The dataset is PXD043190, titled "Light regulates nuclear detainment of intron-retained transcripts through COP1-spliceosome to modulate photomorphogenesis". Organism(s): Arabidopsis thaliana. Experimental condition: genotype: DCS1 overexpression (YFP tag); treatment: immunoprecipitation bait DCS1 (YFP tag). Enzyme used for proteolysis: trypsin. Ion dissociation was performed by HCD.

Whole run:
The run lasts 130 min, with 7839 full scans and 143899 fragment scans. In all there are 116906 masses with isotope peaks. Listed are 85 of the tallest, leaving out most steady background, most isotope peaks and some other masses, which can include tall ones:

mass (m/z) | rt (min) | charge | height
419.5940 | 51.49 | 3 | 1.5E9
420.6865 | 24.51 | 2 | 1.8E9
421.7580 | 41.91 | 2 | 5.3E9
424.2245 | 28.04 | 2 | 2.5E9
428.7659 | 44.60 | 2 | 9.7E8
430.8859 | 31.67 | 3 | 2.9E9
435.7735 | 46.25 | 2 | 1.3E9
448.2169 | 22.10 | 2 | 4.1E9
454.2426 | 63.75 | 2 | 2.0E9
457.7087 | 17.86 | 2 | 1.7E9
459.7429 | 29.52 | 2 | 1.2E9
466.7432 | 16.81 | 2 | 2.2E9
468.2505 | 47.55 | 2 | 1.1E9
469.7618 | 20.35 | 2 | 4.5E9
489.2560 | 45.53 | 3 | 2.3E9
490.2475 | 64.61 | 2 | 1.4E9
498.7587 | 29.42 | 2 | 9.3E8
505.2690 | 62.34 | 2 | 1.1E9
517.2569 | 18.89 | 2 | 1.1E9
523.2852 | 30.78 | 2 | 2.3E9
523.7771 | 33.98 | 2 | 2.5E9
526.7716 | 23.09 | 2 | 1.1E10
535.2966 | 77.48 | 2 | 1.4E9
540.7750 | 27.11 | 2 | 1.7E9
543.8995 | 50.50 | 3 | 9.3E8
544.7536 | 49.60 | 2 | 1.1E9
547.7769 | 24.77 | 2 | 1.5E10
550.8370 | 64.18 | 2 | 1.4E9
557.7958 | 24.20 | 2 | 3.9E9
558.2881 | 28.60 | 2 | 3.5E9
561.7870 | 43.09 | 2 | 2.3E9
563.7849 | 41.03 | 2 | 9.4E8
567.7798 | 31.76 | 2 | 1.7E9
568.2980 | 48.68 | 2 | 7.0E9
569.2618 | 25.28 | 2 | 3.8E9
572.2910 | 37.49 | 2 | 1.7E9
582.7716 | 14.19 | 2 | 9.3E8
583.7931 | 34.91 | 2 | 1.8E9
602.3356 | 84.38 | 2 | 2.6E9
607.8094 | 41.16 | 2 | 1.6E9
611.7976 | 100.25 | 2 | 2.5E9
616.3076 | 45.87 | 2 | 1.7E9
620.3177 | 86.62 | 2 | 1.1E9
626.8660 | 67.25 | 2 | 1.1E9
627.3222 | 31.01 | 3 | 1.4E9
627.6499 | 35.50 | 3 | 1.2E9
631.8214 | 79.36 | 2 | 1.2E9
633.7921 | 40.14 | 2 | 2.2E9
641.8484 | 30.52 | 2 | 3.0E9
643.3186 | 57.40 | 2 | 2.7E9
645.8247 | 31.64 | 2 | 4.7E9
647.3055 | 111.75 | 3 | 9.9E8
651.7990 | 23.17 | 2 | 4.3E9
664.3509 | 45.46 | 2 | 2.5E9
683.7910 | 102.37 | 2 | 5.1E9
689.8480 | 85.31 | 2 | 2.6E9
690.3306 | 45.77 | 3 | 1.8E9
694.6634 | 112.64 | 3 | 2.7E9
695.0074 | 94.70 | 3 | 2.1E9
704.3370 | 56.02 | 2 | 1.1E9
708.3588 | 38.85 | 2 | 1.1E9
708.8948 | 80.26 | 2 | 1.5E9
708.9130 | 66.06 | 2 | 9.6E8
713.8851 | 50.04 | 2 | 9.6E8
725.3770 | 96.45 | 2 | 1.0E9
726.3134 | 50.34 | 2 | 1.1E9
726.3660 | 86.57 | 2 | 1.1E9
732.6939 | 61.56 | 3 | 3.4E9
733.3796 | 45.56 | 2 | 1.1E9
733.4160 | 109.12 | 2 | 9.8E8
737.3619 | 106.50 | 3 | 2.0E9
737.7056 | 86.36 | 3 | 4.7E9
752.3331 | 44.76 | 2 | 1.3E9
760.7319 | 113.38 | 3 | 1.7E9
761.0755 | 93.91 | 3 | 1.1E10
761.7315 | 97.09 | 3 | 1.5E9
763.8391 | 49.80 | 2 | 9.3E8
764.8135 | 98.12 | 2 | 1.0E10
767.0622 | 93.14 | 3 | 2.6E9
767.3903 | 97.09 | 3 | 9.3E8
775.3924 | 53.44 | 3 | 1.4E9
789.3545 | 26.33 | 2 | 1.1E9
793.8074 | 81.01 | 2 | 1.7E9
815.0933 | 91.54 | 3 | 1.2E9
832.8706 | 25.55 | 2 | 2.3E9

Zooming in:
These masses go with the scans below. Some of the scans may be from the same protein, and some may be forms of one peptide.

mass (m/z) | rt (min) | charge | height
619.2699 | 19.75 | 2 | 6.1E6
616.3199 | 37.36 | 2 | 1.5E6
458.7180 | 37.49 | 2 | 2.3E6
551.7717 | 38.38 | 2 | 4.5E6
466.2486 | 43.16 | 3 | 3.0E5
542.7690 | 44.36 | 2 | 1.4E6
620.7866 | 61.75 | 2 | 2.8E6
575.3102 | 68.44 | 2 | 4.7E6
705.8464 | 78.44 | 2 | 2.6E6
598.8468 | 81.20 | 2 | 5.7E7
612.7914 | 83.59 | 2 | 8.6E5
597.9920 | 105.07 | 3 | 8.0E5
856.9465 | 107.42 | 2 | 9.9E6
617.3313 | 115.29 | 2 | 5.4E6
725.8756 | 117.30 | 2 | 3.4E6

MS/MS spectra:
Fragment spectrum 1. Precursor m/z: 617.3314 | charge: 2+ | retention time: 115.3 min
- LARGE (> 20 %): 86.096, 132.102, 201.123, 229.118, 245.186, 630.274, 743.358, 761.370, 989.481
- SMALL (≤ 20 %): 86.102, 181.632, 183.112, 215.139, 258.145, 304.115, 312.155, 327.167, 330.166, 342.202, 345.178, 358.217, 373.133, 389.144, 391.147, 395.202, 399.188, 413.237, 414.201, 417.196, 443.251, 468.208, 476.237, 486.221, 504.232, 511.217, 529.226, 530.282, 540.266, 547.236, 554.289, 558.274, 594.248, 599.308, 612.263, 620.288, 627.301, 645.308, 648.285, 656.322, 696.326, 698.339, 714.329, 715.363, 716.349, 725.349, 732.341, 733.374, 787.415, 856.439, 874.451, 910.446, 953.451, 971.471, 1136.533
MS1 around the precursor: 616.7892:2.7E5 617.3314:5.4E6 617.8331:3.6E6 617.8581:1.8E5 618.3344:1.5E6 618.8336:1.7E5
Fragment ions:
y1 +L	132.102
y2 +I	245.186
b3 +SGL	258.145
b4 +S	345.178
b6 +SD	547.236
b7 +T	648.285
b8 +L	761.370
b9 +L	874.451
b10 +D	989.481
y3-H2O	342.202
b4-H2O	327.167
b5-H2O	414.201
b6-H2O	529.226
b7-H2O	630.274
b8-H2O	743.358
b9-H2O	856.439
b10-H2O	971.471
a7	620.288
a8	733.374
int LS-H2O	183.112
int LS	201.123
int TL	215.139
int LD	229.118
int SDT	304.115
int DTL-H2O	312.155
int DTL	330.166
int SSDT	391.147
int SDTL	417.196
int DTLL	443.251
L/I immonium	86.096
Suggested sequence: SGLSSDTLLDIL, probability 0.99
Protein: Glyoxylate/succinic semialdehyde reductase 1 (GLYR1, Q9LSV0)

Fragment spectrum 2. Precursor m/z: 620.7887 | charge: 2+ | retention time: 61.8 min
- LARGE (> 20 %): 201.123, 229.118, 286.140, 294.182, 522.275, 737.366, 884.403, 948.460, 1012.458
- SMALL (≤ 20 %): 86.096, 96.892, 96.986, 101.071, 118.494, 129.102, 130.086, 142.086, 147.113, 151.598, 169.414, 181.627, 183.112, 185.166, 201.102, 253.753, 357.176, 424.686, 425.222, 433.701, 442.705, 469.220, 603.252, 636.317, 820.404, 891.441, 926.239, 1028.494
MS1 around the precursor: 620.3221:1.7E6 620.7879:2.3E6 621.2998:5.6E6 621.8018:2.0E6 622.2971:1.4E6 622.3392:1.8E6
Fragment ions:
y1 +K	147.113
y2 +F	294.182
y3 +M	425.222
y4 +P	522.275
y5 +N	636.317
y6 +T	737.366
y7 +M[Oxidation]	884.403
y7++	442.705
y9 +GA	1012.458
b2 +DL	229.118
b3 +G	286.140
b4 +A	357.176
y1-H2O	129.102
y1-NH3	130.086
y7-CH4SO	820.404
y7-H2O++	433.701
y8-CH4SO	891.441
y8-H2O++	469.220
y9-CH4SO	948.460
a2	201.123
L/I immonium	86.096
Suggested sequence: DLGAM[Oxidation]TNPMFK, probability 0.99
Protein: Glyoxylate/succinic semialdehyde reductase 1 (GLYR1, Q9LSV0)

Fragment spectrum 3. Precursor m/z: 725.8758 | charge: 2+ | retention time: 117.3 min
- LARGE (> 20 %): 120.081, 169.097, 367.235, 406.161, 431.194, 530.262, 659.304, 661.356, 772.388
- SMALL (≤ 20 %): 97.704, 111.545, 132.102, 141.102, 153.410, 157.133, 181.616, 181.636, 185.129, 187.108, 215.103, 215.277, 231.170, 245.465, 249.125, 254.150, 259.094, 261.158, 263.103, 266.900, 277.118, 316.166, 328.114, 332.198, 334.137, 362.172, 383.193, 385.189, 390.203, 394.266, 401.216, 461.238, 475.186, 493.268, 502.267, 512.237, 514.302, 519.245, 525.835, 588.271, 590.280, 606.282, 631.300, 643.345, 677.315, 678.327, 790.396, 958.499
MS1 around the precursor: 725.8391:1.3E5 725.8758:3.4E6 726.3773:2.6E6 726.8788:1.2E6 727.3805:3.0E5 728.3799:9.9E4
Fragment ions:
y1 +L	132.102
y2 +V	231.170
y4 +FD	493.268
y6 +PA	661.356
b2 +AL	185.129
b3 +F	332.198
b4 +E	461.238
b5 +E	590.280
b6 +S	677.315
b7 +I	790.396
b9 +PA	958.499
y6-H2O	643.345
b6-H2O	659.304
b7-H2O	772.388
a2	157.133
int PAF	316.166
int AFD	334.137
int FDV	362.172
int LFE	390.203
int FEE	406.161
int PAFD	431.194
int LFEE	519.245
int PAFDV	530.262
F immonium	120.081
Suggested sequence: ALFEESIPAFDVL, probability 0.99
Protein: Glyoxylate/succinic semialdehyde reductase 1 (GLYR1, Q9LSV0)

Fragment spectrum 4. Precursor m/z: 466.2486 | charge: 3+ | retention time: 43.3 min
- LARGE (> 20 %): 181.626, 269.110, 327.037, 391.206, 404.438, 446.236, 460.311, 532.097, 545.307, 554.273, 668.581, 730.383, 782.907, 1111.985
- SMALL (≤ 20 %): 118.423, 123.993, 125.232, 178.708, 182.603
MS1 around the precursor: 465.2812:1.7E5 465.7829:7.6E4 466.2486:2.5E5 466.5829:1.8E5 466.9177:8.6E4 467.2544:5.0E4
Fragment ions:
y5	446.236
y6 +V	545.307
y8 +GQ	730.383
b3 +RSF	391.206
b4 +Y	554.273
Suggested sequence: RSFYLGQVGNGAK, probability 0.90
Protein: Glyoxylate/succinic semialdehyde reductase 1 (GLYR1, Q9LSV0)

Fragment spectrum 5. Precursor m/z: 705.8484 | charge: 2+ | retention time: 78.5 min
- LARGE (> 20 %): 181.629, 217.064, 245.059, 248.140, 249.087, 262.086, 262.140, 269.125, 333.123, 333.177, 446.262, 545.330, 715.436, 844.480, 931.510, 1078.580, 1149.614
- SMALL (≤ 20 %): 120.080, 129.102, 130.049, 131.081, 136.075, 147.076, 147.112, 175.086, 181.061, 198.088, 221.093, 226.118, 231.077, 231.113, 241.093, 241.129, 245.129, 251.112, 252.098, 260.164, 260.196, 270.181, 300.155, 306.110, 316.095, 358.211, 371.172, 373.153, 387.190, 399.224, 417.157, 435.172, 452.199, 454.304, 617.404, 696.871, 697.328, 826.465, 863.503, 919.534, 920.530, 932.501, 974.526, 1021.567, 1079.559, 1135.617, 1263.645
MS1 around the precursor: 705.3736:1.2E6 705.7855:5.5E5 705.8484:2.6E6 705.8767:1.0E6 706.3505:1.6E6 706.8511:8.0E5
Fragment ions:
y1 +K	147.112
y2 +D	262.140
y3 +A	333.177
y4 +L	446.262
y5 +V	545.330
y7 +GL	715.436
y8 +E	844.480
y9 +S	931.510
y10 +F	1078.580
y11 +A	1149.614
b2 +M[Oxidation]N	262.086
b3 +A	333.123
y1-H2O	129.102
y8-H2O	826.465
b2-CH4SO	198.088
b2-NH3	245.059
b3-CH4SO	269.125
b3-NH3	316.095
int GLV	270.181
int EGL	300.155
int SEGL	387.190
int EGLV	399.224
F immonium	120.080
Suggested sequence: M[Oxidation]NAFSEGLVLADK, probability 0.99
Protein: Glyoxylate/succinic semialdehyde reductase 1 (GLYR1, Q9LSV0)

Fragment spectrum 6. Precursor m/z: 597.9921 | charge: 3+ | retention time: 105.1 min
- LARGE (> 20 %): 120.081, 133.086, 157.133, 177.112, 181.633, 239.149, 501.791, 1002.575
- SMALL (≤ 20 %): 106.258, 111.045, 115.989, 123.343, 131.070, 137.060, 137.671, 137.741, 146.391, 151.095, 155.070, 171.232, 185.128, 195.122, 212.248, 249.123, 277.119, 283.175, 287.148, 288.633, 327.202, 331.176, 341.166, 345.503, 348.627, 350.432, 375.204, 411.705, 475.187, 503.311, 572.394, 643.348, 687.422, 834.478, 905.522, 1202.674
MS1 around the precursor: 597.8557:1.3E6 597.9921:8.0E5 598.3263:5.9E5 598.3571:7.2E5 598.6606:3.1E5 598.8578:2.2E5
Against scan 3, this peptide measures about 341.22 Da heavier. Shared peaks include scan 3's b2. Shifted by that mass: scan 3's y2 to 572.394 (y5 here), y4 to 834.478 (y7 here), y6 to 1002.575 (y9 here).
Fragment ions:
y5	572.394
y6 +D	687.422
y7 +F	834.478
y8 +A	905.522
y9 +P	1002.575
y9++	501.791
y11 +SI	1202.674
b2 +AL	185.128
a2	157.133
int FE-CO	249.123
int FE	277.119
int PAFDVL	643.348
F immonium	120.081
Suggested sequence: ALFEESIPAFDVLGKR, probability 0.90
Protein: Glyoxylate/succinic semialdehyde reductase 1 (GLYR1, Q9LSV0)

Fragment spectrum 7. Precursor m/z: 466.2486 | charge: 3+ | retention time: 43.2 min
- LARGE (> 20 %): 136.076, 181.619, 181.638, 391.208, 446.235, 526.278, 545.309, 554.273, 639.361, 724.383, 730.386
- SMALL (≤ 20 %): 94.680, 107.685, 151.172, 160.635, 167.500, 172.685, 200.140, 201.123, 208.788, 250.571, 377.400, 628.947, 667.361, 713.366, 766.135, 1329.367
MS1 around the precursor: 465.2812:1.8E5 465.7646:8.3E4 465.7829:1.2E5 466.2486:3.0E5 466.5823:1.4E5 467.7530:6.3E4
Same precursor as scan 4 and at about the same time. The peaks in common include scan 4's b3, b4, y5, y6 and y8.
Fragment ions:
y5	446.235
y6 +V	545.309
y8 +GQ	730.386
b3 +RSF	391.208
b4 +Y	554.273
b5 +L	667.361
b6 +G	724.383
y2-H2O	200.140
y2-NH3	201.123
y8-NH3	713.366
a4	526.278
a5	639.361
Y immonium	136.076
Suggested sequence: RSFYLGQVGNGAK, probability 0.99
Protein: Glyoxylate/succinic semialdehyde reductase 1 (GLYR1, Q9LSV0)

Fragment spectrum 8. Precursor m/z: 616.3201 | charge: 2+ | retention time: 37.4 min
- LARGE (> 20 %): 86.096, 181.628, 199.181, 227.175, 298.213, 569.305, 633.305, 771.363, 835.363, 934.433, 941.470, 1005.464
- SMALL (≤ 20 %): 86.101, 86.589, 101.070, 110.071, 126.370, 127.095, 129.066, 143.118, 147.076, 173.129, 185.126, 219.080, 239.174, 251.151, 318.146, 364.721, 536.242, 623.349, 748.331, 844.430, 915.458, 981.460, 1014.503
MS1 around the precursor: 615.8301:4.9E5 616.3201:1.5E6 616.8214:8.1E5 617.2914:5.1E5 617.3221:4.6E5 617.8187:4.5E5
Fragment ions:
y5	633.305
y6 +D	748.331
y7 +S	835.363
y8 +V	934.433
y9 +A	1005.464
b2 +LL	227.175
b3 +A	298.213
y5-CH4SO	569.305
y7-CH4SO	771.363
y9-CH4SO	941.470
a2	199.181
L/I immonium	86.096
Q immonium	101.070
Suggested sequence: LLAVSDPNQM[Oxidation]K, probability 0.99
Protein: At1g63610 (F24D7.19, Q9CAC8)

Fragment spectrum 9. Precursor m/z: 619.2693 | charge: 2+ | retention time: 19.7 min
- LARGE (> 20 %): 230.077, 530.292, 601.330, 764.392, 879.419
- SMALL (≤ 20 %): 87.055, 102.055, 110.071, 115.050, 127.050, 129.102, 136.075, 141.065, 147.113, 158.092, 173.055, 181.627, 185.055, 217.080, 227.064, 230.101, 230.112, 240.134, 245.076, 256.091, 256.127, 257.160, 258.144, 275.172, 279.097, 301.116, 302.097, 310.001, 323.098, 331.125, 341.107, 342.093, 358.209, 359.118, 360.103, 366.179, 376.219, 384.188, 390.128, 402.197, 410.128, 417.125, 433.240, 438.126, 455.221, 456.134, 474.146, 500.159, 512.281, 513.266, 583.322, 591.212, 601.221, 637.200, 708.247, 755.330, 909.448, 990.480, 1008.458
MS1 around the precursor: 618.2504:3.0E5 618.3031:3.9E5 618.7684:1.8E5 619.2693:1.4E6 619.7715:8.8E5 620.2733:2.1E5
Fragment ions:
y1 +K	147.113
y2 +Q	275.172
y3 +T	376.219
y4 +G	433.240
y5 +P	530.292
y6 +A	601.330
y7 +Y	764.392
y8 +D	879.419
y9 +E	1008.458
b2 +GG	115.050
b3 +D	230.077
b4 +E	359.118
b5 +D	474.146
b7 +YA	708.247
y1-H2O	129.102
y2-H2O	257.160
y2-NH3	258.144
y3-H2O	358.209
y5-H2O	512.281
y5-NH3	513.266
y6-H2O	583.322
b4-H2O	341.107
b5-H2O	456.134
a2	87.055
a4	331.125
int GD	173.055
int DE-CO	217.080
int DE-H2O	227.064
int TQ	230.112
int DE	245.076
int PGT	256.127
int DY	279.097
int GDE	302.097
int DED-H2O	342.093
int DED	360.103
int PGTQ	384.188
int GDED	417.125
E immonium	102.055
Y immonium	136.075
Suggested sequence: GGDEDYAPGTQK, probability 0.99
Protein: At1g63610 (F24D7.19, Q9CAC8)

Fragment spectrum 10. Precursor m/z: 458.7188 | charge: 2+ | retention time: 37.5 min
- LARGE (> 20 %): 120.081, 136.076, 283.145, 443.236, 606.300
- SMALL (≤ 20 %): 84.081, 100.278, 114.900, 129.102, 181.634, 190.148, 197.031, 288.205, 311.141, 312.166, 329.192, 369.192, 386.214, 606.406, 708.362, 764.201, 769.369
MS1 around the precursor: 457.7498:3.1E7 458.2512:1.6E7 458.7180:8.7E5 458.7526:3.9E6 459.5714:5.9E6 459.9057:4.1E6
Fragment ions:
y3 +PGR	329.192
y4 +G	386.214
y5 +G	443.236
y6 +Y	606.300
y7 +Y	769.369
b2 +FY	311.141
y3-NH3	312.166
y4-NH3	369.192
a2	283.145
F immonium	120.081
Y immonium	136.076
Suggested sequence: FYYGGPGR, probability 0.99
Protein: AT2G44210 protein (At2g44210, B9DGK6)

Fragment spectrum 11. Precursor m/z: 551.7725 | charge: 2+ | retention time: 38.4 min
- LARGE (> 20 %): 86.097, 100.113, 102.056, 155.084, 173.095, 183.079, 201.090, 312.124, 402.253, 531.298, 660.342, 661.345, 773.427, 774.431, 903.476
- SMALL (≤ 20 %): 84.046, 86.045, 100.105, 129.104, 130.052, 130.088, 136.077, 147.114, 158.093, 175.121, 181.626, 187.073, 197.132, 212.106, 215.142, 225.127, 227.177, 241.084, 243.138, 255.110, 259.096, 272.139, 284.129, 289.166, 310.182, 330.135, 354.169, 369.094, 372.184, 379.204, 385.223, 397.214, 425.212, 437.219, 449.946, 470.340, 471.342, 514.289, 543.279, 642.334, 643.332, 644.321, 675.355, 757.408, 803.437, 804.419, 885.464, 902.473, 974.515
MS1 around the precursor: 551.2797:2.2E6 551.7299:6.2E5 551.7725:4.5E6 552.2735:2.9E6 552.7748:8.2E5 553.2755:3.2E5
Fragment ions:
y1 +R	175.121
y2 +N	289.166
y3 +L	402.253
y4 +E	531.298
y5 +E	660.342
y6 +I	773.427
y7 +E	902.473
b2 +EA	201.090
b3 +E	330.135
y1-NH3	158.093
y2-NH3	272.139
y3-NH3	385.223
y5-H2O	642.334
b2-H2O	183.079
b3-H2O	312.124
b4-H2O	425.212
a1	102.056
a2	173.095
int EI-CO	215.142
int EI-H2O	225.127
int EE-H2O	241.084
int EI	243.138
int EE	259.096
int EIE-H2O	354.169
int EIE	372.184
E-H2O immonium	84.046
L/I immonium	86.097
Suggested sequence: EAEIEELNR, probability 0.99
Protein: At1g63610 (F24D7.19, Q9CAC8)

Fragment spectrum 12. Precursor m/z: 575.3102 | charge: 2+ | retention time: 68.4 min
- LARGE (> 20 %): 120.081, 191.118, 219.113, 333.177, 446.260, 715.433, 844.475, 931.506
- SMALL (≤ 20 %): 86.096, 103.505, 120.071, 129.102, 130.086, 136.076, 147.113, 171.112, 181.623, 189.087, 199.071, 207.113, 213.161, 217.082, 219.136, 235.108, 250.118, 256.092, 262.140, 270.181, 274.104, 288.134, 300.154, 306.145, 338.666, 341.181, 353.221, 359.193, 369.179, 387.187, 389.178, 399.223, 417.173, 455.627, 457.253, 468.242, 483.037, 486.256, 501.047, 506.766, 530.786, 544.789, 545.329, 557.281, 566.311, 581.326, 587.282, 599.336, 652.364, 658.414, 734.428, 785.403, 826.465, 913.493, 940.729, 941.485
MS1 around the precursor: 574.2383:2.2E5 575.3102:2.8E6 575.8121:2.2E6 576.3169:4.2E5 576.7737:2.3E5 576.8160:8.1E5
Against scan 5, the neutral mass is about 261.08 Da lighter. Shared peaks include that scan's y1, y2, y3, y4, y5, y7, y8 and y9.
Fragment ions:
y1 +K	147.113
y2 +D	262.140
y3 +A	333.177
y4 +L	446.260
y5 +V	545.329
y6 +L	658.414
y7 +G	715.433
y8 +E	844.475
y9 +S	931.506
b2 +AF	219.113
b3 +S	306.145
y1-H2O	129.102
y1-NH3	130.086
y8-H2O	826.465
y9-H2O	913.493
y9-H2O++	457.253
y10-H2O++	530.786
b3-H2O	288.134
b4-H2O	417.173
b6-H2O	587.282
a2	191.118
prec-H2O++	566.311
int GL	171.112
int SE-CO	189.087
int SE-H2O	199.071
int FS-CO	207.113
int LV	213.161
int SE	217.082
int FS	235.108
int SEG-H2O	256.092
int GLV	270.181
int SEG	274.104
int EGL	300.154
int SEGL	387.187
int EGLV	399.223
L/I immonium	86.096
F immonium	120.081
Suggested sequence: AFSEGLVLADK, probability 0.99
Protein: Glyoxylate/succinic semialdehyde reductase 1 (GLYR1, Q9LSV0)

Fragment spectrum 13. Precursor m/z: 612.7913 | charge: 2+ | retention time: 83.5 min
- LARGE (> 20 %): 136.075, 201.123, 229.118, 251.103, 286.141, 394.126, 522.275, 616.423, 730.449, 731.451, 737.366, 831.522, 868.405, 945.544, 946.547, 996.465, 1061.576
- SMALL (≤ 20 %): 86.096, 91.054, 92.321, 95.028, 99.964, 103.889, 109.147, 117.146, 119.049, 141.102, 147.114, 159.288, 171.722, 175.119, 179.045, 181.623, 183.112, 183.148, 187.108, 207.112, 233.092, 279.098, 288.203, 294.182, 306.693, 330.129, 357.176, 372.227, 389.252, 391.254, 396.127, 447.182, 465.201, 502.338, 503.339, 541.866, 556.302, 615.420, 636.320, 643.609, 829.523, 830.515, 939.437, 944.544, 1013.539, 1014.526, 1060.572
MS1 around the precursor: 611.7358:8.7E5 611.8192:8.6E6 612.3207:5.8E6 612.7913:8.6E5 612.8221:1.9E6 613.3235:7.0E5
Against scan 2, this peptide measures about 15.99 Da lighter. Recurring here: that scan's b2, b3, b4, y1, y2, y4, y5 and y6. Shifted by that mass: scan 2's y7 to 868.405, y9 to 996.465.
Fragment ions:
y1 +K	147.114
y2 +F	294.182
y4 +PM	522.275
y5 +N	636.320
y6 +T	737.366
y7 +M	868.405
y8 +A	939.437
y9 +G	996.465
b2 +DL	229.118
b3 +G	286.141
b4 +A	357.176
a2	201.123
L/I immonium	86.096
Suggested sequence: DLGAMTNPMFK, probability 0.99
Protein: Glyoxylate/succinic semialdehyde reductase 1 (GLYR1, Q9LSV0)

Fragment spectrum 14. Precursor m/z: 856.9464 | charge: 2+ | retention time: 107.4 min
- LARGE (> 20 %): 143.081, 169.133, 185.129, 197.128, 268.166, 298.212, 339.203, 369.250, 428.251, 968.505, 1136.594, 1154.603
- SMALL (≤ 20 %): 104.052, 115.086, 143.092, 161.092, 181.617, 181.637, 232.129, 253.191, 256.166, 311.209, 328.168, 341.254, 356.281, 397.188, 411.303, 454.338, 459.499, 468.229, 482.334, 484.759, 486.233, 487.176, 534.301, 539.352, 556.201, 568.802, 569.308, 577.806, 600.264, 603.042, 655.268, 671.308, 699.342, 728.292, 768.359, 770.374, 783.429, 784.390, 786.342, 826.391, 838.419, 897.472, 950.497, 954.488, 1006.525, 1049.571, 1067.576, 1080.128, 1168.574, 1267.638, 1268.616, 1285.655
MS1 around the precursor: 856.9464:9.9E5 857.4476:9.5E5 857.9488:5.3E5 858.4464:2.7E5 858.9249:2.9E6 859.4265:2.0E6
Fragment ions:
y2 +AA	161.092
y3 +A	232.129
y5 +PV	428.251
b2 +LA	185.129
b3 +L	298.212
b4 +A	369.250
b5 +L	482.334
b6 +G	539.352
b8 +DE	783.429
b9 +N	897.472
b10 +A	968.505
b11 +V	1067.576
b12 +S	1154.603
b13 +M	1285.655
y2-H2O	143.081
b10-H2O	950.497
b11-H2O	1049.571
b12-H2O	1136.594
b13-H2O	1267.638
b13-NH3	1268.616
a4	341.254
a5	454.338
int PV-CO	169.133
int PV	197.128
int ALA	256.166
int PVA	268.166
int MPV	328.168
int PVAA	339.203
M immonium	104.052
Suggested sequence: LALALGDENAVSMPVAAA, probability 0.99
Protein: Glyoxylate/succinic semialdehyde reductase 1 (GLYR1, Q9LSV0)

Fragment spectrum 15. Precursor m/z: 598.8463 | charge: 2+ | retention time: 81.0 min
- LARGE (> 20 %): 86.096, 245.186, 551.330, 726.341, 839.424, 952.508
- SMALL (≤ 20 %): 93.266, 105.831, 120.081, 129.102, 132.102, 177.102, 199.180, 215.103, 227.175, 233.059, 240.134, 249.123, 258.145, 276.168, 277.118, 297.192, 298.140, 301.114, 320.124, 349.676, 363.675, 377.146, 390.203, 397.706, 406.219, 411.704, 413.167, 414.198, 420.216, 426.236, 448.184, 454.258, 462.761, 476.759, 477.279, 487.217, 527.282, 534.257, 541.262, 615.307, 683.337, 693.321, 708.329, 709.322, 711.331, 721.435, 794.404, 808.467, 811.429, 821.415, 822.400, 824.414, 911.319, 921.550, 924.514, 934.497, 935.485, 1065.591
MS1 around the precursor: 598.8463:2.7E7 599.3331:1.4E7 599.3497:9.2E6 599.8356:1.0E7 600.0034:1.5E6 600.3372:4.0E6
Fragment ions:
y1 +L	132.102
y2 +I	245.186
b3 +KPA	297.192
b4 +E	426.236
b5 +D	541.262
b7 +GQ	726.341
b7++	363.675
b8 +L	839.424
b8++	420.216
b9 +I	952.508
b9++	476.759
b10 +I	1065.591
y2-H2O	227.175
b7-H2O	708.329
b7-NH3	709.322
b8-H2O	821.415
b8-NH3	822.400
b8-NH3++	411.704
b9-H2O	934.497
b9-NH3	935.485
a8	811.429
a9	924.514
int PAE	298.140
int DGQ	301.114
int PAED	413.167
int DGQL	414.198
L/I immonium	86.096
Suggested sequence: KPAEDGQLIIL, probability 0.99
Protein: Glyoxylate/succinic semialdehyde reductase 1 (GLYR1, Q9LSV0)

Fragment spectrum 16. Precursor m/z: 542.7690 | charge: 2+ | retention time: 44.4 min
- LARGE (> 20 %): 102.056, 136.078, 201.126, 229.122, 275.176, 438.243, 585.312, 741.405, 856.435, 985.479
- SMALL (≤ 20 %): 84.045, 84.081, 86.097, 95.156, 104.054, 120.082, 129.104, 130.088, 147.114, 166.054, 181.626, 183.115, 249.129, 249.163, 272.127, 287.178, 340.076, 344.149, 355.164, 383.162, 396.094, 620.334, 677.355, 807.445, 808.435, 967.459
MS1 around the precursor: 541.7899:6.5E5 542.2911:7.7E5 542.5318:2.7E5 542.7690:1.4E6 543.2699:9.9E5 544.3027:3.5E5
Fragment ions:
y1 +K	147.114
y3 +GA	275.176
y4 +Y	438.243
y5 +F	585.312
y7 +GV	741.405
y8 +D	856.435
y9 +E	985.479
b2 +VE	229.122
b3 +D	344.149
y1-H2O	129.104
y1-NH3	130.088
y9-H2O	967.459
b4-H2O	383.162
a2	201.126
int DGV	272.127
E-H2O immonium	84.045
K-NH3 immonium	84.081
E immonium	102.056
F immonium	120.082
Y immonium	136.078
Suggested sequence: VEDGVFYGAK, probability 0.99
Protein: AT2G44210 protein (At2g44210, B9DGK6)

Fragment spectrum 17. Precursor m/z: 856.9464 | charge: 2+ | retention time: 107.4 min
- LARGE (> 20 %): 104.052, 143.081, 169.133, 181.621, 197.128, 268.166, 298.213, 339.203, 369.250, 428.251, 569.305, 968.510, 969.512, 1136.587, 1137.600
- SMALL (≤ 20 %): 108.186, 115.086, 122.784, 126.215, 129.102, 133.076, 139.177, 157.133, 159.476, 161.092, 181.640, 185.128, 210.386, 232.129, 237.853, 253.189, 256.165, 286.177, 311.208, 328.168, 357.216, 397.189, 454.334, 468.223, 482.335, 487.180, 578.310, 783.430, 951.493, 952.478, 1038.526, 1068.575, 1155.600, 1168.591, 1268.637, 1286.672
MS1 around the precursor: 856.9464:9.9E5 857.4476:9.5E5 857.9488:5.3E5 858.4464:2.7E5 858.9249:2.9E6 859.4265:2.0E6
The same precursor as scan 14 and at about the same time. Recurring here: scan 14's b3, b4, b5, b8, b10, y2, y3 and y5.
Fragment ions:
y2 +AA	161.092
y3 +A	232.129
y5 +PV	428.251
b2 +LA	185.128
b3 +L	298.213
b4 +A	369.250
b5 +L	482.335
b8 +GDE	783.430
b10 +NA	968.510
y2-H2O	143.081
b10-NH3	951.493
b12-H2O	1136.587
b12-NH3	1137.600
b13-NH3	1268.637
a2	157.133
int ALA	256.165
int PVA	268.166
int MPV	328.168
int PVAA	339.203
M immonium	104.052
Suggested sequence: LALALGDENAVSMPVAAA, probability 0.99
Protein: Glyoxylate/succinic semialdehyde reductase 1 (GLYR1, Q9LSV0)

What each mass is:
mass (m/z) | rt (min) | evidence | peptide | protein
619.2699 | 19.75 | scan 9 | GGDEDYAPGTQK | F24D7.19
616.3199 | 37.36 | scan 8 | LLAVSDPNQM[Oxidation]K | F24D7.19
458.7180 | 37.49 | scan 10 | FYYGGPGR | AT2G44210 protein (B9DGK6)
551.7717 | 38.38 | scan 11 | EAEIEELNR | F24D7.19
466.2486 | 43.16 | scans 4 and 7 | RSFYLGQVGNGAK | GLYR1
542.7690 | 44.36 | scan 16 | VEDGVFYGAK | AT2G44210 protein (B9DGK6)
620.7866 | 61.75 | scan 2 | DLGAM[Oxidation]TNPMFK | GLYR1
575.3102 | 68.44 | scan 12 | AFSEGLVLADK | GLYR1
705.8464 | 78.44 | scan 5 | M[Oxidation]NAFSEGLVLADK | GLYR1
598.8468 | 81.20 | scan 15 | KPAEDGQLIIL | GLYR1
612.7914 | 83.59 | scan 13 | DLGAMTNPMFK | GLYR1
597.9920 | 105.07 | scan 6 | ALFEESIPAFDVLGKR | GLYR1
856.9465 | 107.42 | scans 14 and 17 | LALALGDENAVSMPVAAA | GLYR1
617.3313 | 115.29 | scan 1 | SGLSSDTLLDIL | GLYR1
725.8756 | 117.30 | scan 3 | ALFEESIPAFDVL | GLYR1

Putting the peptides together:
- Scans 1, 2, 3, 4, 5, 6, 7, 12, 13, 14, 15 and 17: 9 peptides of Glyoxylate/succinic semialdehyde reductase 1 (GLYR1, Q9LSV0). These scans cover residues 125-135, 141-168, 181-216 and 242-259 of its 289 residues.
- Scans 8, 9 and 11: 3 peptides of At1g63610 (F24D7.19, Q9CAC8). These scans cover residues 183-194, 222-230 and 277-287 of its 340 residues.
- Scans 10 and 16: 2 peptides of AT2G44210 protein (At2g44210, B9DGK6). These scans cover residues 203-212 and 433-440 of its 445 residues.